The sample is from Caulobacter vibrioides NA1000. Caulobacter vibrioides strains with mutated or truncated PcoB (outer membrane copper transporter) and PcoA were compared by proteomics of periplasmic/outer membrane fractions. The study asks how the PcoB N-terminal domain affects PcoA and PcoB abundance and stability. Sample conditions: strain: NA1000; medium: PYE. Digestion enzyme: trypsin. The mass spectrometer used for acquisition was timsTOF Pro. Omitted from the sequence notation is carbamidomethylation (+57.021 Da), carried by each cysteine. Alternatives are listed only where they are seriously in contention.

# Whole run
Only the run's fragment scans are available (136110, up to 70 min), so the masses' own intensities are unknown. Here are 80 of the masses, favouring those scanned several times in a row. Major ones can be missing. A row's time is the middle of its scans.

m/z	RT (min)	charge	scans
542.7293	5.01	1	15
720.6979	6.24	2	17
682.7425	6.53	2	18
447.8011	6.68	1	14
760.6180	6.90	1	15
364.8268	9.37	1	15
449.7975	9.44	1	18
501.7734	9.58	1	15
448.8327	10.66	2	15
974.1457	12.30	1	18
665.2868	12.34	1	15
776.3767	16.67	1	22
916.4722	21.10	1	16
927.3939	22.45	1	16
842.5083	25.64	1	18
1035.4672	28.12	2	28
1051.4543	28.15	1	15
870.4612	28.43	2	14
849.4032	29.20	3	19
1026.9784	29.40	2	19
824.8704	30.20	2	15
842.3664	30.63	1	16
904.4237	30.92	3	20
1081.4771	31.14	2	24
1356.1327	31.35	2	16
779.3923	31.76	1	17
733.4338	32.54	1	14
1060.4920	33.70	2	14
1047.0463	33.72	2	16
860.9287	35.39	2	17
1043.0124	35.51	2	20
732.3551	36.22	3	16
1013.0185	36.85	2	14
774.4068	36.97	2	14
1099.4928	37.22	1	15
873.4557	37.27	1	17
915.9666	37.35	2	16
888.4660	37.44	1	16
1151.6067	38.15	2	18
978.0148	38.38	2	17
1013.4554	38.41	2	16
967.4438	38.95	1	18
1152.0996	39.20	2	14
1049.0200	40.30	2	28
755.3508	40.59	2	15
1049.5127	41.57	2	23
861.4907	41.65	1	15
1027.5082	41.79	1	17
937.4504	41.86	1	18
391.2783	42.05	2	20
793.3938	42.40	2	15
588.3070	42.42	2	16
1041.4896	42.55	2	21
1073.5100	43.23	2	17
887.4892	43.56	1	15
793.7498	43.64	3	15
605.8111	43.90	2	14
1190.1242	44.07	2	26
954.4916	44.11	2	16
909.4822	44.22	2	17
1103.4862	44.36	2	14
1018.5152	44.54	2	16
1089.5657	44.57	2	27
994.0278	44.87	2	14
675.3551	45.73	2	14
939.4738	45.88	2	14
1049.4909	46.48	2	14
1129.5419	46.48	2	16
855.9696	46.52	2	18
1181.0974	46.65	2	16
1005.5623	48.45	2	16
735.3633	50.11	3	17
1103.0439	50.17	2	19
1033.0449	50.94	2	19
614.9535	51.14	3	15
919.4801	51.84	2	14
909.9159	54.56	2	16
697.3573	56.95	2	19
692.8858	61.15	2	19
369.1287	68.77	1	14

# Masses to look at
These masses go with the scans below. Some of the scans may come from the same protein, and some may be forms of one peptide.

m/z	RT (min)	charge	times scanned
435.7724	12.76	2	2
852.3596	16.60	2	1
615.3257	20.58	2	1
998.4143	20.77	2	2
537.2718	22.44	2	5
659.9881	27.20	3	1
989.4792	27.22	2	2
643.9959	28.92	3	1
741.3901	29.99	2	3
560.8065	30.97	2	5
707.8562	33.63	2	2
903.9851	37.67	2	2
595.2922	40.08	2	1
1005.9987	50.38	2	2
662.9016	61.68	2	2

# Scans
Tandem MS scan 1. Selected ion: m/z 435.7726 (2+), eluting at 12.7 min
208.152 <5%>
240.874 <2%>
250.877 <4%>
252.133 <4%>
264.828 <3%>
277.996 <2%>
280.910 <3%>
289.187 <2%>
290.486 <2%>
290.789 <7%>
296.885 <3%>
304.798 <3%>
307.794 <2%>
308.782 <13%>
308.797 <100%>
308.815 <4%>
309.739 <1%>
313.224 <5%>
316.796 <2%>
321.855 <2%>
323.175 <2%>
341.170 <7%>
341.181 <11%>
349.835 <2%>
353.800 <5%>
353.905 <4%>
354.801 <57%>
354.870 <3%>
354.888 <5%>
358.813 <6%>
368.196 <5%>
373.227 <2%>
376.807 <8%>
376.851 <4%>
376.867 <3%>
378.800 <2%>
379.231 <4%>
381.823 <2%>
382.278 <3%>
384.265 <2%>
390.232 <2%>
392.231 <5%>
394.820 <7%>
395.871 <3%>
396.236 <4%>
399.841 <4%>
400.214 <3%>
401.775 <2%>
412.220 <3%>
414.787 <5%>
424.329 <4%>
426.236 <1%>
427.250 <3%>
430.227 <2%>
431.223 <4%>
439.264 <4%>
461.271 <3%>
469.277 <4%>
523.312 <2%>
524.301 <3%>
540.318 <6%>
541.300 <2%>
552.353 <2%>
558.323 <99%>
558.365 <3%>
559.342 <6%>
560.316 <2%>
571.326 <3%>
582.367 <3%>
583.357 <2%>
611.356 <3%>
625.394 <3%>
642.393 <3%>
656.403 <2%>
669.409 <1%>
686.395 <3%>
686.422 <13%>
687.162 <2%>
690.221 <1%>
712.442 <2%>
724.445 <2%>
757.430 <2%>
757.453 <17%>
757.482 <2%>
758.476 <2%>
Best candidate: LAKPATAAK
Confidence: 99%
Assignments:
289.187  y3 +AAK
390.232  y4 +T
461.271  y5 +A
558.323  y6 +P
686.422  y7 +K
757.453  y8 +A
379.231  y8^2+
313.224  b3 +LAK
582.367  b6 +PAT
724.445  b8 +AA
540.318  y6-H2O
541.300  y6-NH3
341.181  int(PATA)
412.220  int(PATAA)

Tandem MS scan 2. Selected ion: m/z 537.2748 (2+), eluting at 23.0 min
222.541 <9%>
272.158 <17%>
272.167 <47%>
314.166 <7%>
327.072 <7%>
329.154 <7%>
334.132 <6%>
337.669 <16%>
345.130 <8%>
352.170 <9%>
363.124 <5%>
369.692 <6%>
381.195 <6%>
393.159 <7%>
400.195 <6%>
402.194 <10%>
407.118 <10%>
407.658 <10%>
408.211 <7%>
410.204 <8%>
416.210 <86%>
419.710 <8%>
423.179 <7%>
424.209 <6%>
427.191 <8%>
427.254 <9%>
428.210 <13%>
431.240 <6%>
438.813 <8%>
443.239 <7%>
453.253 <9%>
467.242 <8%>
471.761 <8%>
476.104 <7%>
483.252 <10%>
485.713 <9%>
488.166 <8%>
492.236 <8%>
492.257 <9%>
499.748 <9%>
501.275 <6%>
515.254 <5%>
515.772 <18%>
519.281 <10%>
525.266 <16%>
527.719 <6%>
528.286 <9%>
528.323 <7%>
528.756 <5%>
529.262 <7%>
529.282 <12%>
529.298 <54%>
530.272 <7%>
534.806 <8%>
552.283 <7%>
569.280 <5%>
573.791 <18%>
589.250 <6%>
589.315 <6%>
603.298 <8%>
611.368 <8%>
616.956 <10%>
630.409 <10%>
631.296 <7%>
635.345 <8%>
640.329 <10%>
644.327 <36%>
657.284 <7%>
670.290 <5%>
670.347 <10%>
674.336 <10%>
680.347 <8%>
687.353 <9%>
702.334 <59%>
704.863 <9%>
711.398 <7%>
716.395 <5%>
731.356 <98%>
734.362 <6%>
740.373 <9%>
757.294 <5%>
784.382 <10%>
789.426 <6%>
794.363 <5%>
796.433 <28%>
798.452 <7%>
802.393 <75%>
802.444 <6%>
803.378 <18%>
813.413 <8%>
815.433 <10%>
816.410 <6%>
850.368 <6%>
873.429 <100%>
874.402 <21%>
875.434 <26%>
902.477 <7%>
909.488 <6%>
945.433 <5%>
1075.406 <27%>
Best candidate: SLAASDLPDGK
Confidence: 99%
Assignments:
416.210  y4
529.298  y5 +L
644.327  y6 +D
731.356  y7 +S
802.393  y8 +A
873.429  y9 +A
272.158  b3 +SLA
784.382  y8-H2O
428.210  y9-H2O^2+
640.329  b7-H2O

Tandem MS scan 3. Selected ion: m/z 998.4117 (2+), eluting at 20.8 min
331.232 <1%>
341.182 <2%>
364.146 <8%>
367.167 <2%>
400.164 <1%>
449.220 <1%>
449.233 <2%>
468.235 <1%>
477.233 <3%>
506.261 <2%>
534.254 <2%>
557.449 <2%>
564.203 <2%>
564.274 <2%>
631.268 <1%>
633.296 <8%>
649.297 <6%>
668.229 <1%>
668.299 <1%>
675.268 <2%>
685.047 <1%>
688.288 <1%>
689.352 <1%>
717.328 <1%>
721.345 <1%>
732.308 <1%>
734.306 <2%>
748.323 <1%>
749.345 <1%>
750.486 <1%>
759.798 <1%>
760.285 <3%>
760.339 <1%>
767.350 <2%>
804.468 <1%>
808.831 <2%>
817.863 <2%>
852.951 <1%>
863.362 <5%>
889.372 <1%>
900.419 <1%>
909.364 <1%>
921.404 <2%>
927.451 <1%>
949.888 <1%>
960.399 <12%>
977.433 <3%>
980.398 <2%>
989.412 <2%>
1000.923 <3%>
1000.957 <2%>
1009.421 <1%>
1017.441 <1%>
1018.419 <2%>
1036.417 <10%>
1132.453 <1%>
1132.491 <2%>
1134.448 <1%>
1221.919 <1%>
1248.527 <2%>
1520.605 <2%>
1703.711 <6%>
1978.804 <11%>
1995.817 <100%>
Best candidate: YEALGNTDGDPDDAGGDSAR
Confidence: 99%
Assignments:
633.296  y7
748.323  y8 +D
863.362  y9 +D
960.399  y10 +P
1132.453  y12 +GD
760.285  y16^2+
1703.711  y18 +AL
364.146  b3 +YEA
477.233  b4 +L
534.254  b5 +G
749.345  b7 +NT
921.404  b9 +DG
1036.417  b10 +D
631.268  b6-NH3
732.308  b7-NH3
1018.419  b10-H2O
506.261  a5
721.345  a7
989.412  p-H2O^2+
1995.817  p

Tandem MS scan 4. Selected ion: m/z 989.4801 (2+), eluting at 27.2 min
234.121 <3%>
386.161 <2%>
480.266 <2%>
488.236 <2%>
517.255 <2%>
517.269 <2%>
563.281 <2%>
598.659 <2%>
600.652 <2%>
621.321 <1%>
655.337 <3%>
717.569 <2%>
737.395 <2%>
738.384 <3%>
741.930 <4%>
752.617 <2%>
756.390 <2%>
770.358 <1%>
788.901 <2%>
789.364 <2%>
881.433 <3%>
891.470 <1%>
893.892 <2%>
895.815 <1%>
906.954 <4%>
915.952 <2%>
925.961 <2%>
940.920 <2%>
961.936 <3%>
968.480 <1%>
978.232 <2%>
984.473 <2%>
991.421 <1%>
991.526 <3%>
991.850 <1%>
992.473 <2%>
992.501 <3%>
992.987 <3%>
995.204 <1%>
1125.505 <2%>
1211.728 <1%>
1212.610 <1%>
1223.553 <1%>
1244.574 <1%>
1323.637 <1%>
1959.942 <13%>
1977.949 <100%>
Best candidate: HTTTTLTPDQIHDIGQAE
Confidence: 80%
Not ruled out: something else 20%
Assignments:
517.255  y5
1125.505  y10
1323.637  y12 +TP
655.337  b6
756.390  b7 +T
968.480  b9 +PD
915.952  b17^2+
386.161  y4-H2O
992.473  y9-H2O
738.384  b7-H2O
906.954  b17-H2O^2+
1977.949  p

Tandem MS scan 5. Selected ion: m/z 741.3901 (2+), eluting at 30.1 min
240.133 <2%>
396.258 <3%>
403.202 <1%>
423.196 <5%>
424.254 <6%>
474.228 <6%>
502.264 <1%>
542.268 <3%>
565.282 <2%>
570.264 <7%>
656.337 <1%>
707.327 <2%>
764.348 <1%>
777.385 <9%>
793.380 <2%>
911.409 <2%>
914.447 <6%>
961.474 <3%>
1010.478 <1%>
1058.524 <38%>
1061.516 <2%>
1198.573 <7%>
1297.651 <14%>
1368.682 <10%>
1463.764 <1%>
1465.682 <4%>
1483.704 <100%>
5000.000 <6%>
Best candidate: LAPAAPPAPDFSTAR
Confidence: 90%
Assignments:
793.380  y7
961.474  y9 +PA
1058.524  y10 +P
565.282  y11^2+ +A
1297.651  y13 +PA
1368.682  y14 +A
424.254  b5
396.258  a5
240.133  int(APA)
Another precursor seems to contribute: DGIHFHGFVPSDR (2+), giving b4 423.196, y4 474.228, b5 570.264, b6 707.327, b7 764.348, y7 777.385, b8 911.409, y8 914.447, b9 1010.478, y9 1061.516, y10 1198.573

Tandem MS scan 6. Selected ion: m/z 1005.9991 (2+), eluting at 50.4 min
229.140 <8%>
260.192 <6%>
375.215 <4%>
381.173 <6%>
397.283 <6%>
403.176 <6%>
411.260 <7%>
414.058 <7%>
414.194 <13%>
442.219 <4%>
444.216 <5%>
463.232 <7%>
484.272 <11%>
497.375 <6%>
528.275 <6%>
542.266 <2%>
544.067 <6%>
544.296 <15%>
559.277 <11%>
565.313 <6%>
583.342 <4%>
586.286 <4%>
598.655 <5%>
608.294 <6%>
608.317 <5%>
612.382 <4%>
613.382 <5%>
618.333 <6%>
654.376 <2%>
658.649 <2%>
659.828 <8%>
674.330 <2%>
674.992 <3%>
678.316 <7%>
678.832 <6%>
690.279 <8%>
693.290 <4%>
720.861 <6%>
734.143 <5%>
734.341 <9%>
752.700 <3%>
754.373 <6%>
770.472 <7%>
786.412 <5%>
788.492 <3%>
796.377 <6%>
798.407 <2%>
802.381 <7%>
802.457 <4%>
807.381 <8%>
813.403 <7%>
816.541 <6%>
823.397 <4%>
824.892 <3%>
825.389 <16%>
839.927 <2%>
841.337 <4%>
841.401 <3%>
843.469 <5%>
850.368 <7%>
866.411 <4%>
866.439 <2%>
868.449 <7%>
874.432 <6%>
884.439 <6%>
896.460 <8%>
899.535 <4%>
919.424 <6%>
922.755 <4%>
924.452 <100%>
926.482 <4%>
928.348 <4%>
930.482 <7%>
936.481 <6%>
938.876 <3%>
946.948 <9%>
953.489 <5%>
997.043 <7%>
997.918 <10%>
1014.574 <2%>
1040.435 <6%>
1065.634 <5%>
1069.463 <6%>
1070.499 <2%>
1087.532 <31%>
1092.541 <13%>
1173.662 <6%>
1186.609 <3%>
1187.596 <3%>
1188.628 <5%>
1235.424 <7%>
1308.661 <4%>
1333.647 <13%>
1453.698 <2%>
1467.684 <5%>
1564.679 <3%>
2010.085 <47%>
Best candidate: HEPATAAFVPAPDYPLSLD
Confidence: 70%
Not ruled out: something else 30%
Assignments:
544.296  y5
919.424  y8 +PDY
1087.532  y10 +PA
1186.609  y11 +V
1333.647  y12 +F
678.316  b7
825.389  b8 +F
924.452  b9 +V
1092.541  b11 +PA
1467.684  b14 +PDY
734.341  b14^2+
807.381  b8-H2O
586.286  b12-H2O^2+
930.482  b18-H2O^2+
896.460  a9
381.173  int(PAPD)
411.260  int(PLSL)

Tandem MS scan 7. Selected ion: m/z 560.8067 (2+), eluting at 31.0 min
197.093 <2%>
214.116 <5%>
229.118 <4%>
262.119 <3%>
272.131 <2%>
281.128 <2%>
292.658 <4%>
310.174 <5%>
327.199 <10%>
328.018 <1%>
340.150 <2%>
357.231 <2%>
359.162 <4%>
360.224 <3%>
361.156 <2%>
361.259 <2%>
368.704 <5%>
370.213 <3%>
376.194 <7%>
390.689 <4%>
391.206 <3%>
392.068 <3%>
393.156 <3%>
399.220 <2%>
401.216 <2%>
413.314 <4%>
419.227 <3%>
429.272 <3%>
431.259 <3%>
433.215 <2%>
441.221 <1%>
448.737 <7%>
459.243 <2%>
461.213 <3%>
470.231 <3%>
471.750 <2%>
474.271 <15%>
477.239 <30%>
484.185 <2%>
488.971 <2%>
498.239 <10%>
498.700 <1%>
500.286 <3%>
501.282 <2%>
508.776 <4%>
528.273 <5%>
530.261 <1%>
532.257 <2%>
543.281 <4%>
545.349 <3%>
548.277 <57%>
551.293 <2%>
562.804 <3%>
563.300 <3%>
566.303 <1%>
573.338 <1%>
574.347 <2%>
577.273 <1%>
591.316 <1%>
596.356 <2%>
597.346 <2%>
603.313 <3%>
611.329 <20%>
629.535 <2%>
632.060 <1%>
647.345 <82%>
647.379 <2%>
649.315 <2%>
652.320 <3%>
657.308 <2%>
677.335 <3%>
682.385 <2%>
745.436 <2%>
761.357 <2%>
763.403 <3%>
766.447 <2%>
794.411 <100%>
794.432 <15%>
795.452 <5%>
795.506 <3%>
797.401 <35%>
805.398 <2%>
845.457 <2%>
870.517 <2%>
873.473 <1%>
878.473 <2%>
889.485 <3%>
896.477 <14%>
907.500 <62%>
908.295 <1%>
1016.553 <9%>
Best candidate: NVLFVATSNR
Confidence: 99%
Assignments:
376.194  y3 +SNR
477.239  y4 +T
548.277  y5 +A
647.345  y6 +V
794.411  y7 +F
907.500  y8 +L
214.116  b2 +NV
327.199  b3 +L
474.271  b4 +F
573.338  b5 +V
272.131  y2-NH3
359.162  y3-NH3
530.261  y5-H2O
889.485  y8-H2O
197.093  b2-NH3
310.174  b3-NH3
360.224  int(VLF)
419.227  int(FVAT)

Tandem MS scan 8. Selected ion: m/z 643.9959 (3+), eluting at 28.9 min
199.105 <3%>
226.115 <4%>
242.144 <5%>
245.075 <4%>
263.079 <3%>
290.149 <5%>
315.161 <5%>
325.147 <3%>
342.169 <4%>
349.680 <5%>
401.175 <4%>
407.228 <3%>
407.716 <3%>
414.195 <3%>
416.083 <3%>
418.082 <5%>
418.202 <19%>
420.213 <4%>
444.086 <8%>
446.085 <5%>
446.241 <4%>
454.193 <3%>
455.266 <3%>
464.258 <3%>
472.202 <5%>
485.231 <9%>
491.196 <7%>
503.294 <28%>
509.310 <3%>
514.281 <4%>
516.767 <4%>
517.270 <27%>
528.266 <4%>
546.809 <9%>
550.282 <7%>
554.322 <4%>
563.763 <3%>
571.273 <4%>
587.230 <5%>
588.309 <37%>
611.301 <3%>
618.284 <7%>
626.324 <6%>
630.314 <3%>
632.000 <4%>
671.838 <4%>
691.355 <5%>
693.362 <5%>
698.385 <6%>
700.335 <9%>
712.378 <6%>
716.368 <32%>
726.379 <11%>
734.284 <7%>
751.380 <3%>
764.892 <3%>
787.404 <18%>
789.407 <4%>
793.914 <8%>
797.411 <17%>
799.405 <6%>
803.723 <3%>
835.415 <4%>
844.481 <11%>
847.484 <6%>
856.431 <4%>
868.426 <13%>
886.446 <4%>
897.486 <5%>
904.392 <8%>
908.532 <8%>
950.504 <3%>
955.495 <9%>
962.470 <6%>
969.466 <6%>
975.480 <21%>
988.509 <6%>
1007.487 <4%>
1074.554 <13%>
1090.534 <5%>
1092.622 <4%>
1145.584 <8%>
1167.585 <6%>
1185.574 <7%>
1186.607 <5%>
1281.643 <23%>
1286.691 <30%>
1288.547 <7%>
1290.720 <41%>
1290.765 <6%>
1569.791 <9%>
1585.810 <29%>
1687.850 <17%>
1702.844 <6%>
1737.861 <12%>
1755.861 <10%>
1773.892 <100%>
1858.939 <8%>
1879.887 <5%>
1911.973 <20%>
Best candidate: GVSTGFVHAVSTAQAVQDR
Confidence: 99%
Assignments:
290.149  y2 +DR
418.202  y3 +Q
517.270  y4 +V
588.309  y5 +A
716.368  y6 +Q
787.404  y7 +A
975.480  y9 +ST
1074.554  y10 +V
1145.584  y11 +A
691.355  y13^2+ +VH
764.892  y14^2+ +F
1585.810  y15 +G
1773.892  y17 +ST
856.431  b9
955.495  b10 +V
671.838  b14^2+
1755.861  b18
401.175  y3-NH3
571.273  y5-NH3
349.680  y6-H2O^2+
835.415  y16-NH3^2+
226.115  b3-H2O
630.314  b7-H2O
1737.861  b18-H2O
414.195  int(AVQD)

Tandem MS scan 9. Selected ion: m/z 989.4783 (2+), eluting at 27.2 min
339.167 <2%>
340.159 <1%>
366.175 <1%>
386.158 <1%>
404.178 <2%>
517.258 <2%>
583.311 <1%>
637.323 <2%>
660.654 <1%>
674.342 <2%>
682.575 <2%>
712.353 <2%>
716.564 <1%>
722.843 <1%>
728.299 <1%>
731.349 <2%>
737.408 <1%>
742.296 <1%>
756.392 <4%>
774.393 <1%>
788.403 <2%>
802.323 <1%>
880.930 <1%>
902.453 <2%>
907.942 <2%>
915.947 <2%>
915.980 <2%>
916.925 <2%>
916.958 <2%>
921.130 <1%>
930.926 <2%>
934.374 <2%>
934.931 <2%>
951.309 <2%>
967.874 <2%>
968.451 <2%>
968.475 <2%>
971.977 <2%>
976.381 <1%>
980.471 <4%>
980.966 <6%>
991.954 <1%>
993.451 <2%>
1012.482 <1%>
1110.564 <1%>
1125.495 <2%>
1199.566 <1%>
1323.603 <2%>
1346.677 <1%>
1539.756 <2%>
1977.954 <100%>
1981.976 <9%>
Best candidate: HTTTTLTPDQIHDIGQAE
Confidence: 99%
Assignments:
404.178  y4
517.258  y5 +I
1125.495  y10
1323.603  y12 +TP
340.159  b3 +HTT
756.392  b7
968.475  b9 +PD
1346.677  b12 +QIH
731.349  b13^2+ +D
915.947  b17^2+
386.158  y4-H2O
993.451  y9-NH3
637.323  b6-H2O
722.843  b13-NH3^2+
980.471  p-H2O^2+
980.966  p-NH3^2+

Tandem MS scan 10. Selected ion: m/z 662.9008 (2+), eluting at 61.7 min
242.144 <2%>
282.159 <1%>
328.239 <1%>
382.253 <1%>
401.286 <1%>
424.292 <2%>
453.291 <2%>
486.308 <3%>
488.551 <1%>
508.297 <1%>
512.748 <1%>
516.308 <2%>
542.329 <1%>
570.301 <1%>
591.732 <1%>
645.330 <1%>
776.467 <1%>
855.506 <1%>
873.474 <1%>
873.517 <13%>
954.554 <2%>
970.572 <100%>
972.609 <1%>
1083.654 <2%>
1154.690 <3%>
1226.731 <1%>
Best candidate: VAALPPLFDLLR
Confidence: 99%
Assignments:
401.286  y3 +LLR
516.308  y4 +D
776.467  y6 +LF
873.517  y7 +P
970.572  y8 +P
1083.654  y9 +L
542.329  y9^2+
1154.690  y10 +A
855.506  y7-H2O

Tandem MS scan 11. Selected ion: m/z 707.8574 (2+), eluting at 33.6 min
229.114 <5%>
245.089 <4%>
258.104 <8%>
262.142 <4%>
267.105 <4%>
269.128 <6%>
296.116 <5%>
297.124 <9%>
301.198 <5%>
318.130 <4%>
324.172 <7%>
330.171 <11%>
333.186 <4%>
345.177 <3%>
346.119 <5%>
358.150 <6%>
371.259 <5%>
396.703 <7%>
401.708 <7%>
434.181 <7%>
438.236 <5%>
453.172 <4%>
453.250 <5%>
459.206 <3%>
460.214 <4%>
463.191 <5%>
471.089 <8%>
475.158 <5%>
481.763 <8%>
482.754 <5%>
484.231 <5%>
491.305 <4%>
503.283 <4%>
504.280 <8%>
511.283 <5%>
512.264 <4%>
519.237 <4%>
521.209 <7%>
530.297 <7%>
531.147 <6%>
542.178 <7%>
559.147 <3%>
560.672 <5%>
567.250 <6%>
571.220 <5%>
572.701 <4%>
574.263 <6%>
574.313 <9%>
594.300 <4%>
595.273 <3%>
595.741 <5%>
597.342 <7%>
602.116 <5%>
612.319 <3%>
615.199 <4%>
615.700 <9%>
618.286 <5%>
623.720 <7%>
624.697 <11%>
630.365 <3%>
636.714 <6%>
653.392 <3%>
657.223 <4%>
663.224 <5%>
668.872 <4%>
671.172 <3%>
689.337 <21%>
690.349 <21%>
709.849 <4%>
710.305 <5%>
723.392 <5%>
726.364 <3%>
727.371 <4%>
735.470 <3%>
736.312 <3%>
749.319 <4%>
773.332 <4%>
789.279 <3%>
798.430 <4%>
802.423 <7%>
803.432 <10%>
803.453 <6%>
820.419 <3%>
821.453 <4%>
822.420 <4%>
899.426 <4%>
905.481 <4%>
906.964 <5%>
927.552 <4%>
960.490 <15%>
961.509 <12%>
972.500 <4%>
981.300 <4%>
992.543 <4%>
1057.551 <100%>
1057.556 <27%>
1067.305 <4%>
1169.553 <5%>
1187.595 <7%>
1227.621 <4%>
Best candidate: DLEPSALDAGALDK
Confidence: 99%
Assignments:
262.142  y2 +DK
503.283  y5 +GAL
574.313  y6 +A
689.337  y7 +D
345.177  y7^2+
802.423  y8 +L
960.490  y10 +SA
1057.551  y11 +P
726.364  b7
1169.553  y12-NH3
595.273  b6-H2O
330.171  a3

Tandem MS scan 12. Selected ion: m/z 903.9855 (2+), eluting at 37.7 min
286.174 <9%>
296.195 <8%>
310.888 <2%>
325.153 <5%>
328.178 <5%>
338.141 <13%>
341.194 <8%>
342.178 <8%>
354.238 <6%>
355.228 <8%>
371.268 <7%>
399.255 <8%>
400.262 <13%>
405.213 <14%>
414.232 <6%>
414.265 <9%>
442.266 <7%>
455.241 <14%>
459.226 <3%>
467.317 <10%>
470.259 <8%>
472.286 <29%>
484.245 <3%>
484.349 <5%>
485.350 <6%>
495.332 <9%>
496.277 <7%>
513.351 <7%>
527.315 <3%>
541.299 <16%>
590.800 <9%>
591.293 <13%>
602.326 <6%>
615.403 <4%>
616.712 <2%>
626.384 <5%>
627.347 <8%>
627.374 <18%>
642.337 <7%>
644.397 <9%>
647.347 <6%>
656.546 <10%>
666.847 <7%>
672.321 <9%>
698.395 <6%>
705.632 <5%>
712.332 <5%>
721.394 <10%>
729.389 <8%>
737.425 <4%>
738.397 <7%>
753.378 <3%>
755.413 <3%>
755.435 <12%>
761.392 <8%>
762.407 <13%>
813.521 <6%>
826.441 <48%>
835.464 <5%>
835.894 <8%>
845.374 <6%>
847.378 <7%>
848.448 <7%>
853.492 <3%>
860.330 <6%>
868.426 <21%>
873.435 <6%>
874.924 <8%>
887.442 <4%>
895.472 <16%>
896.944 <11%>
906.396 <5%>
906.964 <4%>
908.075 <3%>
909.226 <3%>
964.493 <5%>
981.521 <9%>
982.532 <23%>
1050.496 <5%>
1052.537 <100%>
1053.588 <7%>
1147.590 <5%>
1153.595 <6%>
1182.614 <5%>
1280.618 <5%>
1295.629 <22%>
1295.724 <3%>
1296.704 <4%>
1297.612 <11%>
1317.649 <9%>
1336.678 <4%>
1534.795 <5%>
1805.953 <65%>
Best candidate: TLALLDQPEPQEPTVR
Confidence: 99%
Assignments:
472.286  y4
729.389  y6 +QE
826.441  y7 +P
1052.537  y9 +PE
590.800  y10^2+ +Q
1295.629  y11 +D
761.392  y13^2+ +LL
286.174  b3 +TLA
399.255  b4 +L
627.374  b6 +LD
755.435  b7 +Q
981.521  b9 +PE
737.425  b7-H2O
738.397  b7-NH3
835.464  b8-NH3
964.493  b9-NH3
1317.649  b12-H2O
895.472  p-NH3^2+
470.259  int(LLDQ)

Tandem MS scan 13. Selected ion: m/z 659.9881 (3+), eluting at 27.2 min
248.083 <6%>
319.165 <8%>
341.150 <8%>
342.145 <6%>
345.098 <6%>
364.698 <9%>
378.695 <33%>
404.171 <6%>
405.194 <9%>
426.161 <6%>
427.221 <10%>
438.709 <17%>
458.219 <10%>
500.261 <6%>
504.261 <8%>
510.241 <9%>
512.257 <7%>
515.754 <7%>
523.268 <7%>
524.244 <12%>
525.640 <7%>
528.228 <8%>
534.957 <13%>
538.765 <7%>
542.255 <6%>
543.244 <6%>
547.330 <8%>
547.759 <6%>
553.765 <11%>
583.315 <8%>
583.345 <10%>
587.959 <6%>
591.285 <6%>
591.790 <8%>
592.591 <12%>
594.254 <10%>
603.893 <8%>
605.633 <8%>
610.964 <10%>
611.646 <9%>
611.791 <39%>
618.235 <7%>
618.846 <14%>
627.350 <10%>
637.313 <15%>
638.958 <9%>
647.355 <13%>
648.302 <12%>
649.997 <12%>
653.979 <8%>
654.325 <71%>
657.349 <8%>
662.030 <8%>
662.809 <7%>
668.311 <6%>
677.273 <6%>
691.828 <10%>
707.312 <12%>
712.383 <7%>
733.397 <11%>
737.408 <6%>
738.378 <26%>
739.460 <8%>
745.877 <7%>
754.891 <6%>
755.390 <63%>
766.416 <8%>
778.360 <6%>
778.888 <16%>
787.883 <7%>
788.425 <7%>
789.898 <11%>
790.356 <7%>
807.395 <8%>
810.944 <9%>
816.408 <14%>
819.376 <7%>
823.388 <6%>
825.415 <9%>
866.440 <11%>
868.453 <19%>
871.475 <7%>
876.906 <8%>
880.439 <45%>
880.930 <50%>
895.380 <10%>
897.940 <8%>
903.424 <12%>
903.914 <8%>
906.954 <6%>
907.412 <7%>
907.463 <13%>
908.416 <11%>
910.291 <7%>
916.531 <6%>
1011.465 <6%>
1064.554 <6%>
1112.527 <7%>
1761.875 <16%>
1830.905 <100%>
Best candidate: HTTTTLTPDQIHDIGQAE
Confidence: 55%
Not ruled out: something else 45%
Assignments:
404.171  y4
611.791  y11^2+
542.255  b5
378.695  b7^2+ +LT
427.221  b8^2+ +P
787.883  b14^2+
816.408  b15^2+ +G
880.439  b16^2+ +Q
1830.905  b17 +A
524.244  b5-H2O
319.165  b6-H2O^2+
738.378  b7-H2O
778.888  b14-H2O^2+
807.395  b15-H2O^2+
906.954  b17-H2O^2+
653.979  p-H2O^3+
654.325  p-NH3^3+
405.194  int(TTTT)
591.285  int(PDQIH)
907.463  b17-H2O^2+ 13C

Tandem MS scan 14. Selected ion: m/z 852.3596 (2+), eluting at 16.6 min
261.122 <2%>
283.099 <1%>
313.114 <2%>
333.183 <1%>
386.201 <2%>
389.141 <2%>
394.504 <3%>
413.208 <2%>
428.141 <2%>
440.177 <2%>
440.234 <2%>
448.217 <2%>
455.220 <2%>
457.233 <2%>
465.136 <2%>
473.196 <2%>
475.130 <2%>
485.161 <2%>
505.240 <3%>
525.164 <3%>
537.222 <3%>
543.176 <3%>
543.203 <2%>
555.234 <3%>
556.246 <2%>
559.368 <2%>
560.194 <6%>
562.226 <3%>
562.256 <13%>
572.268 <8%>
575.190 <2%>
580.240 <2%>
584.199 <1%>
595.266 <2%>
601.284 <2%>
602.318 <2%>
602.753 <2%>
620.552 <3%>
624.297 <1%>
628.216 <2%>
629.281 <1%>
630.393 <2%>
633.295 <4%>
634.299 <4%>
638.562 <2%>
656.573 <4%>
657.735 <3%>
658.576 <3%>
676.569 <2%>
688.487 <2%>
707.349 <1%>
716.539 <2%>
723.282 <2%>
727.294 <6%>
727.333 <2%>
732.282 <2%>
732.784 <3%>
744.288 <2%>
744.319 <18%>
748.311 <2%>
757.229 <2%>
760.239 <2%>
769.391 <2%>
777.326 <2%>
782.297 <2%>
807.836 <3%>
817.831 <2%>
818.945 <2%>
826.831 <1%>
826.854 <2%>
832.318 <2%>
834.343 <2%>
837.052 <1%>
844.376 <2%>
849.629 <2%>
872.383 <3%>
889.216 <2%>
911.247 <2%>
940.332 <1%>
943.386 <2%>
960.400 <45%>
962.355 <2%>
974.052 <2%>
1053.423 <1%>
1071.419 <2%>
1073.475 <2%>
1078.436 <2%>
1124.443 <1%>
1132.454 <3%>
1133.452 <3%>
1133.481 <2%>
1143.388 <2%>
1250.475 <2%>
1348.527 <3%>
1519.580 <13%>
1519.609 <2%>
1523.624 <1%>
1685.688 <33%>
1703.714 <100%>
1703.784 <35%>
Against scan 3, this peptide measures about 292.10 Da lighter. The peaks in common include scan 3's y7, y8, y10 and y12. Moved by the same mass: scan 3's b7 to 457.233 (b5 here), b10 to 744.319 (b8 here).
Best candidate: ALGNTDGDPDDAGGDSAR
Confidence: 99%
Assignments:
333.183  y3 +SAR
448.217  y4 +D
505.240  y5 +G
562.256  y6 +G
633.295  y7 +A
748.311  y8 +D
960.400  y10 +PD
1132.454  y12 +GD
1348.527  y14 +TD
1519.580  y16 +GN
457.233  b5
572.268  b6 +D
629.281  b7 +G
744.319  b8 +D
1071.419  b11 +PDD
943.386  y10-NH3
723.282  y15-NH3^2+
807.836  y17-H2O^2+
555.234  b6-NH3
727.294  b8-NH3
1053.423  b11-H2O
1124.443  b12-H2O
1703.714  p
386.201  int(LGNT)
1133.452  y12 13C

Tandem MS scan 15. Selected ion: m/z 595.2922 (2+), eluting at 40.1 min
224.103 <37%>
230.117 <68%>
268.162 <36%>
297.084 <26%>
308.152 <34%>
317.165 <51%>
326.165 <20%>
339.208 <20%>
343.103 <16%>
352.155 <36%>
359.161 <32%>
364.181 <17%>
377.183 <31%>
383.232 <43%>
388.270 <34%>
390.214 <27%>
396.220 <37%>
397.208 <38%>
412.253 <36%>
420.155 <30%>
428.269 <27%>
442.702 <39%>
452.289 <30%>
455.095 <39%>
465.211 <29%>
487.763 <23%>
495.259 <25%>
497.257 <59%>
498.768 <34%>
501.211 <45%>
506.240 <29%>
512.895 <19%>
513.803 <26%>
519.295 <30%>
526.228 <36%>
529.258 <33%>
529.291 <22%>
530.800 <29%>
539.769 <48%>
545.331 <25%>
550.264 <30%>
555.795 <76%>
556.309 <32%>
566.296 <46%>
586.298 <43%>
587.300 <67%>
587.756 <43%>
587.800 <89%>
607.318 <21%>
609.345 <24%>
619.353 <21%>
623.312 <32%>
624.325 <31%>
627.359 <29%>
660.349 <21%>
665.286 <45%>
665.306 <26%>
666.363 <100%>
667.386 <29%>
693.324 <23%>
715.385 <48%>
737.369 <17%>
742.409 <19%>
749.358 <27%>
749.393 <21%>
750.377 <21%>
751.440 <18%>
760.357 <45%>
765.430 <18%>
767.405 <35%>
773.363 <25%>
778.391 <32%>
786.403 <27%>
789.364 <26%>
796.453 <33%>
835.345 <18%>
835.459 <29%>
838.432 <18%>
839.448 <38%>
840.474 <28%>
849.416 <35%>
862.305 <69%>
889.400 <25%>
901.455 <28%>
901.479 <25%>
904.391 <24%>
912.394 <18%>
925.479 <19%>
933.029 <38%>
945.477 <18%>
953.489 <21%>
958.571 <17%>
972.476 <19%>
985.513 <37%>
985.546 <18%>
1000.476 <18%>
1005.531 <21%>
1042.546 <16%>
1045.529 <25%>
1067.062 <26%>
Best candidate: KNLYFTAFGE
Confidence: 55%
Not ruled out: something else 45%
Assignments:
352.155  y3 +FGE
519.295  b4
666.363  b5 +F
767.405  b6 +T
838.432  b7 +A
985.513  b8 +F
1042.546  b9 +G
339.208  b3-NH3
749.393  b6-H2O
750.377  b6-NH3
586.298  p-H2O^2+

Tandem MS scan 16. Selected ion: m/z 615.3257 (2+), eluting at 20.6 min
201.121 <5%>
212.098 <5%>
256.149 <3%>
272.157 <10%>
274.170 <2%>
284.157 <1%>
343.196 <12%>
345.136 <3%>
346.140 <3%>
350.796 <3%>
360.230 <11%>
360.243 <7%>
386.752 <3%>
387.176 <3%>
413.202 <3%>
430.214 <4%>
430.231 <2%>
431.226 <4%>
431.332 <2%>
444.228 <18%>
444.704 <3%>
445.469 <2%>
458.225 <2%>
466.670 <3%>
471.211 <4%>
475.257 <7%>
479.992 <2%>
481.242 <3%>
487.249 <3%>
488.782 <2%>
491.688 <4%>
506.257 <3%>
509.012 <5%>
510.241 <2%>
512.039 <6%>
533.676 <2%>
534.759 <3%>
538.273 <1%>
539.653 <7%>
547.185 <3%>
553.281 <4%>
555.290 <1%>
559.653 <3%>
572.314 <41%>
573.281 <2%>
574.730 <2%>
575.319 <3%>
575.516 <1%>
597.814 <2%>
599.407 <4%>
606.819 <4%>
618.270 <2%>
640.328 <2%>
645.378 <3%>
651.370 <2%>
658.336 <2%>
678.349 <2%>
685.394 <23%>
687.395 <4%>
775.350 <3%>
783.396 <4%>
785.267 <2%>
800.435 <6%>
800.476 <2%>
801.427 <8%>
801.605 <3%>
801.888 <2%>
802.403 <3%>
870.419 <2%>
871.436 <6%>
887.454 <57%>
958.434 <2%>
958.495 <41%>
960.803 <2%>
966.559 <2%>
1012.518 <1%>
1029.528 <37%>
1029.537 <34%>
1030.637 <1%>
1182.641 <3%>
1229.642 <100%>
Compared with scan 2, the neutral mass is about 156.10 Da heavier. Shared peaks include that scan's b3. Shifted by that mass: that scan's y4 to 572.314 (y5 here), y5 to 685.394 (y6 here), y6 to 800.435 (y7 here), y7 to 887.454 (y8 here), y8 to 958.495 (y9 here).
Best candidate: SLAASDLPDGKR
Confidence: 99%
Assignments:
360.230  y3 +GKR
475.257  y4 +D
572.314  y5 +P
685.394  y6 +L
800.435  y7 +D
887.454  y8 +S
444.228  y8^2+
958.495  y9 +A
1029.528  y10 +A
201.121  b2 +SL
272.157  b3 +A
343.196  b4 +A
430.231  b5 +S
658.336  b7 +DL
870.419  b9 +PD
555.290  y5-NH3
783.396  y7-NH3
1012.518  y10-NH3
506.257  y10-H2O^2+
640.328  b7-H2O
606.819  p-NH3^2+
1229.642  p
345.136  int(AASD)
413.202  int(SDLP)

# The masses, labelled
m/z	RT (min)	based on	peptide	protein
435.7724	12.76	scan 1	LAKPATAAK	Conserved hypothetical cytosolic protein (A0A0H3C8N6)
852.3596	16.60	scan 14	ALGNTDGDPDDAGGDSAR	Conserved hypothetical cytosolic protein (A0A0H3C8N6)
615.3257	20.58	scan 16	SLAASDLPDGKR	Conserved hypothetical cytosolic protein (A0A0H3C8N6)
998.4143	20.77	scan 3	YEALGNTDGDPDDAGGDSAR	Conserved hypothetical cytosolic protein (A0A0H3C8N6)
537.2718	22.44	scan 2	SLAASDLPDGK	Conserved hypothetical cytosolic protein (A0A0H3C8N6)
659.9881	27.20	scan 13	HTTTTLTPDQIHDIGQAE (uncertain)	Conserved hypothetical cytosolic protein (A0A0H3C8N6), if the peptide is right
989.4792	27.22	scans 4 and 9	HTTTTLTPDQIHDIGQAE	Conserved hypothetical cytosolic protein (A0A0H3C8N6)
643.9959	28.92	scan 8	GVSTGFVHAVSTAQAVQDR	Conserved hypothetical cytosolic protein (A0A0H3C8N6)
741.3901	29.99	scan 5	LAPAAPPAPDFSTAR	ATP-dependent protease subunit (A0A0H3C846)
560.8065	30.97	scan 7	NVLFVATSNR	ATP-dependent protease subunit (A0A0H3C846)
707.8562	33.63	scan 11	DLEPSALDAGALDK	chrR
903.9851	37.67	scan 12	TLALLDQPEPQEPTVR	chrR
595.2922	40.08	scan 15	KNLYFTAFGE (uncertain)	Conserved hypothetical cytosolic protein (A0A0H3C8N6), if the peptide is right
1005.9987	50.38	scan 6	HEPATAAFVPAPDYPLSLD (uncertain)	ATP-dependent protease subunit (A0A0H3C846), if the peptide is right
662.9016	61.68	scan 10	VAALPPLFDLLR	ATP-dependent protease subunit (A0A0H3C846)

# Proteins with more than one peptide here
- Scans 1, 2, 3, 8, 9, 14 and 16: 7 peptides of Conserved hypothetical cytosolic protein (CCNA_01109, A0A0H3C8N6). These scans cover residues 39-58, 171-189, 256-267, 276-293 and 585-593 of its 596 residues. Scans 4, 13 and 15 may belong here too.
- Scans 5, 7 and 10: 3 peptides of ATP-dependent protease subunit (CCNA_02072, A0A0H3C846). These scans cover residues 19-33, 121-132 and 171-180 of its 279 residues. Scan 6 may belong here too.
- Scans 11 and 12: 2 peptides of Anti-sigma factor, ChrR-family (chrR, A0A0H3C6C8). These scans cover residues 55-84 of its 212 residues.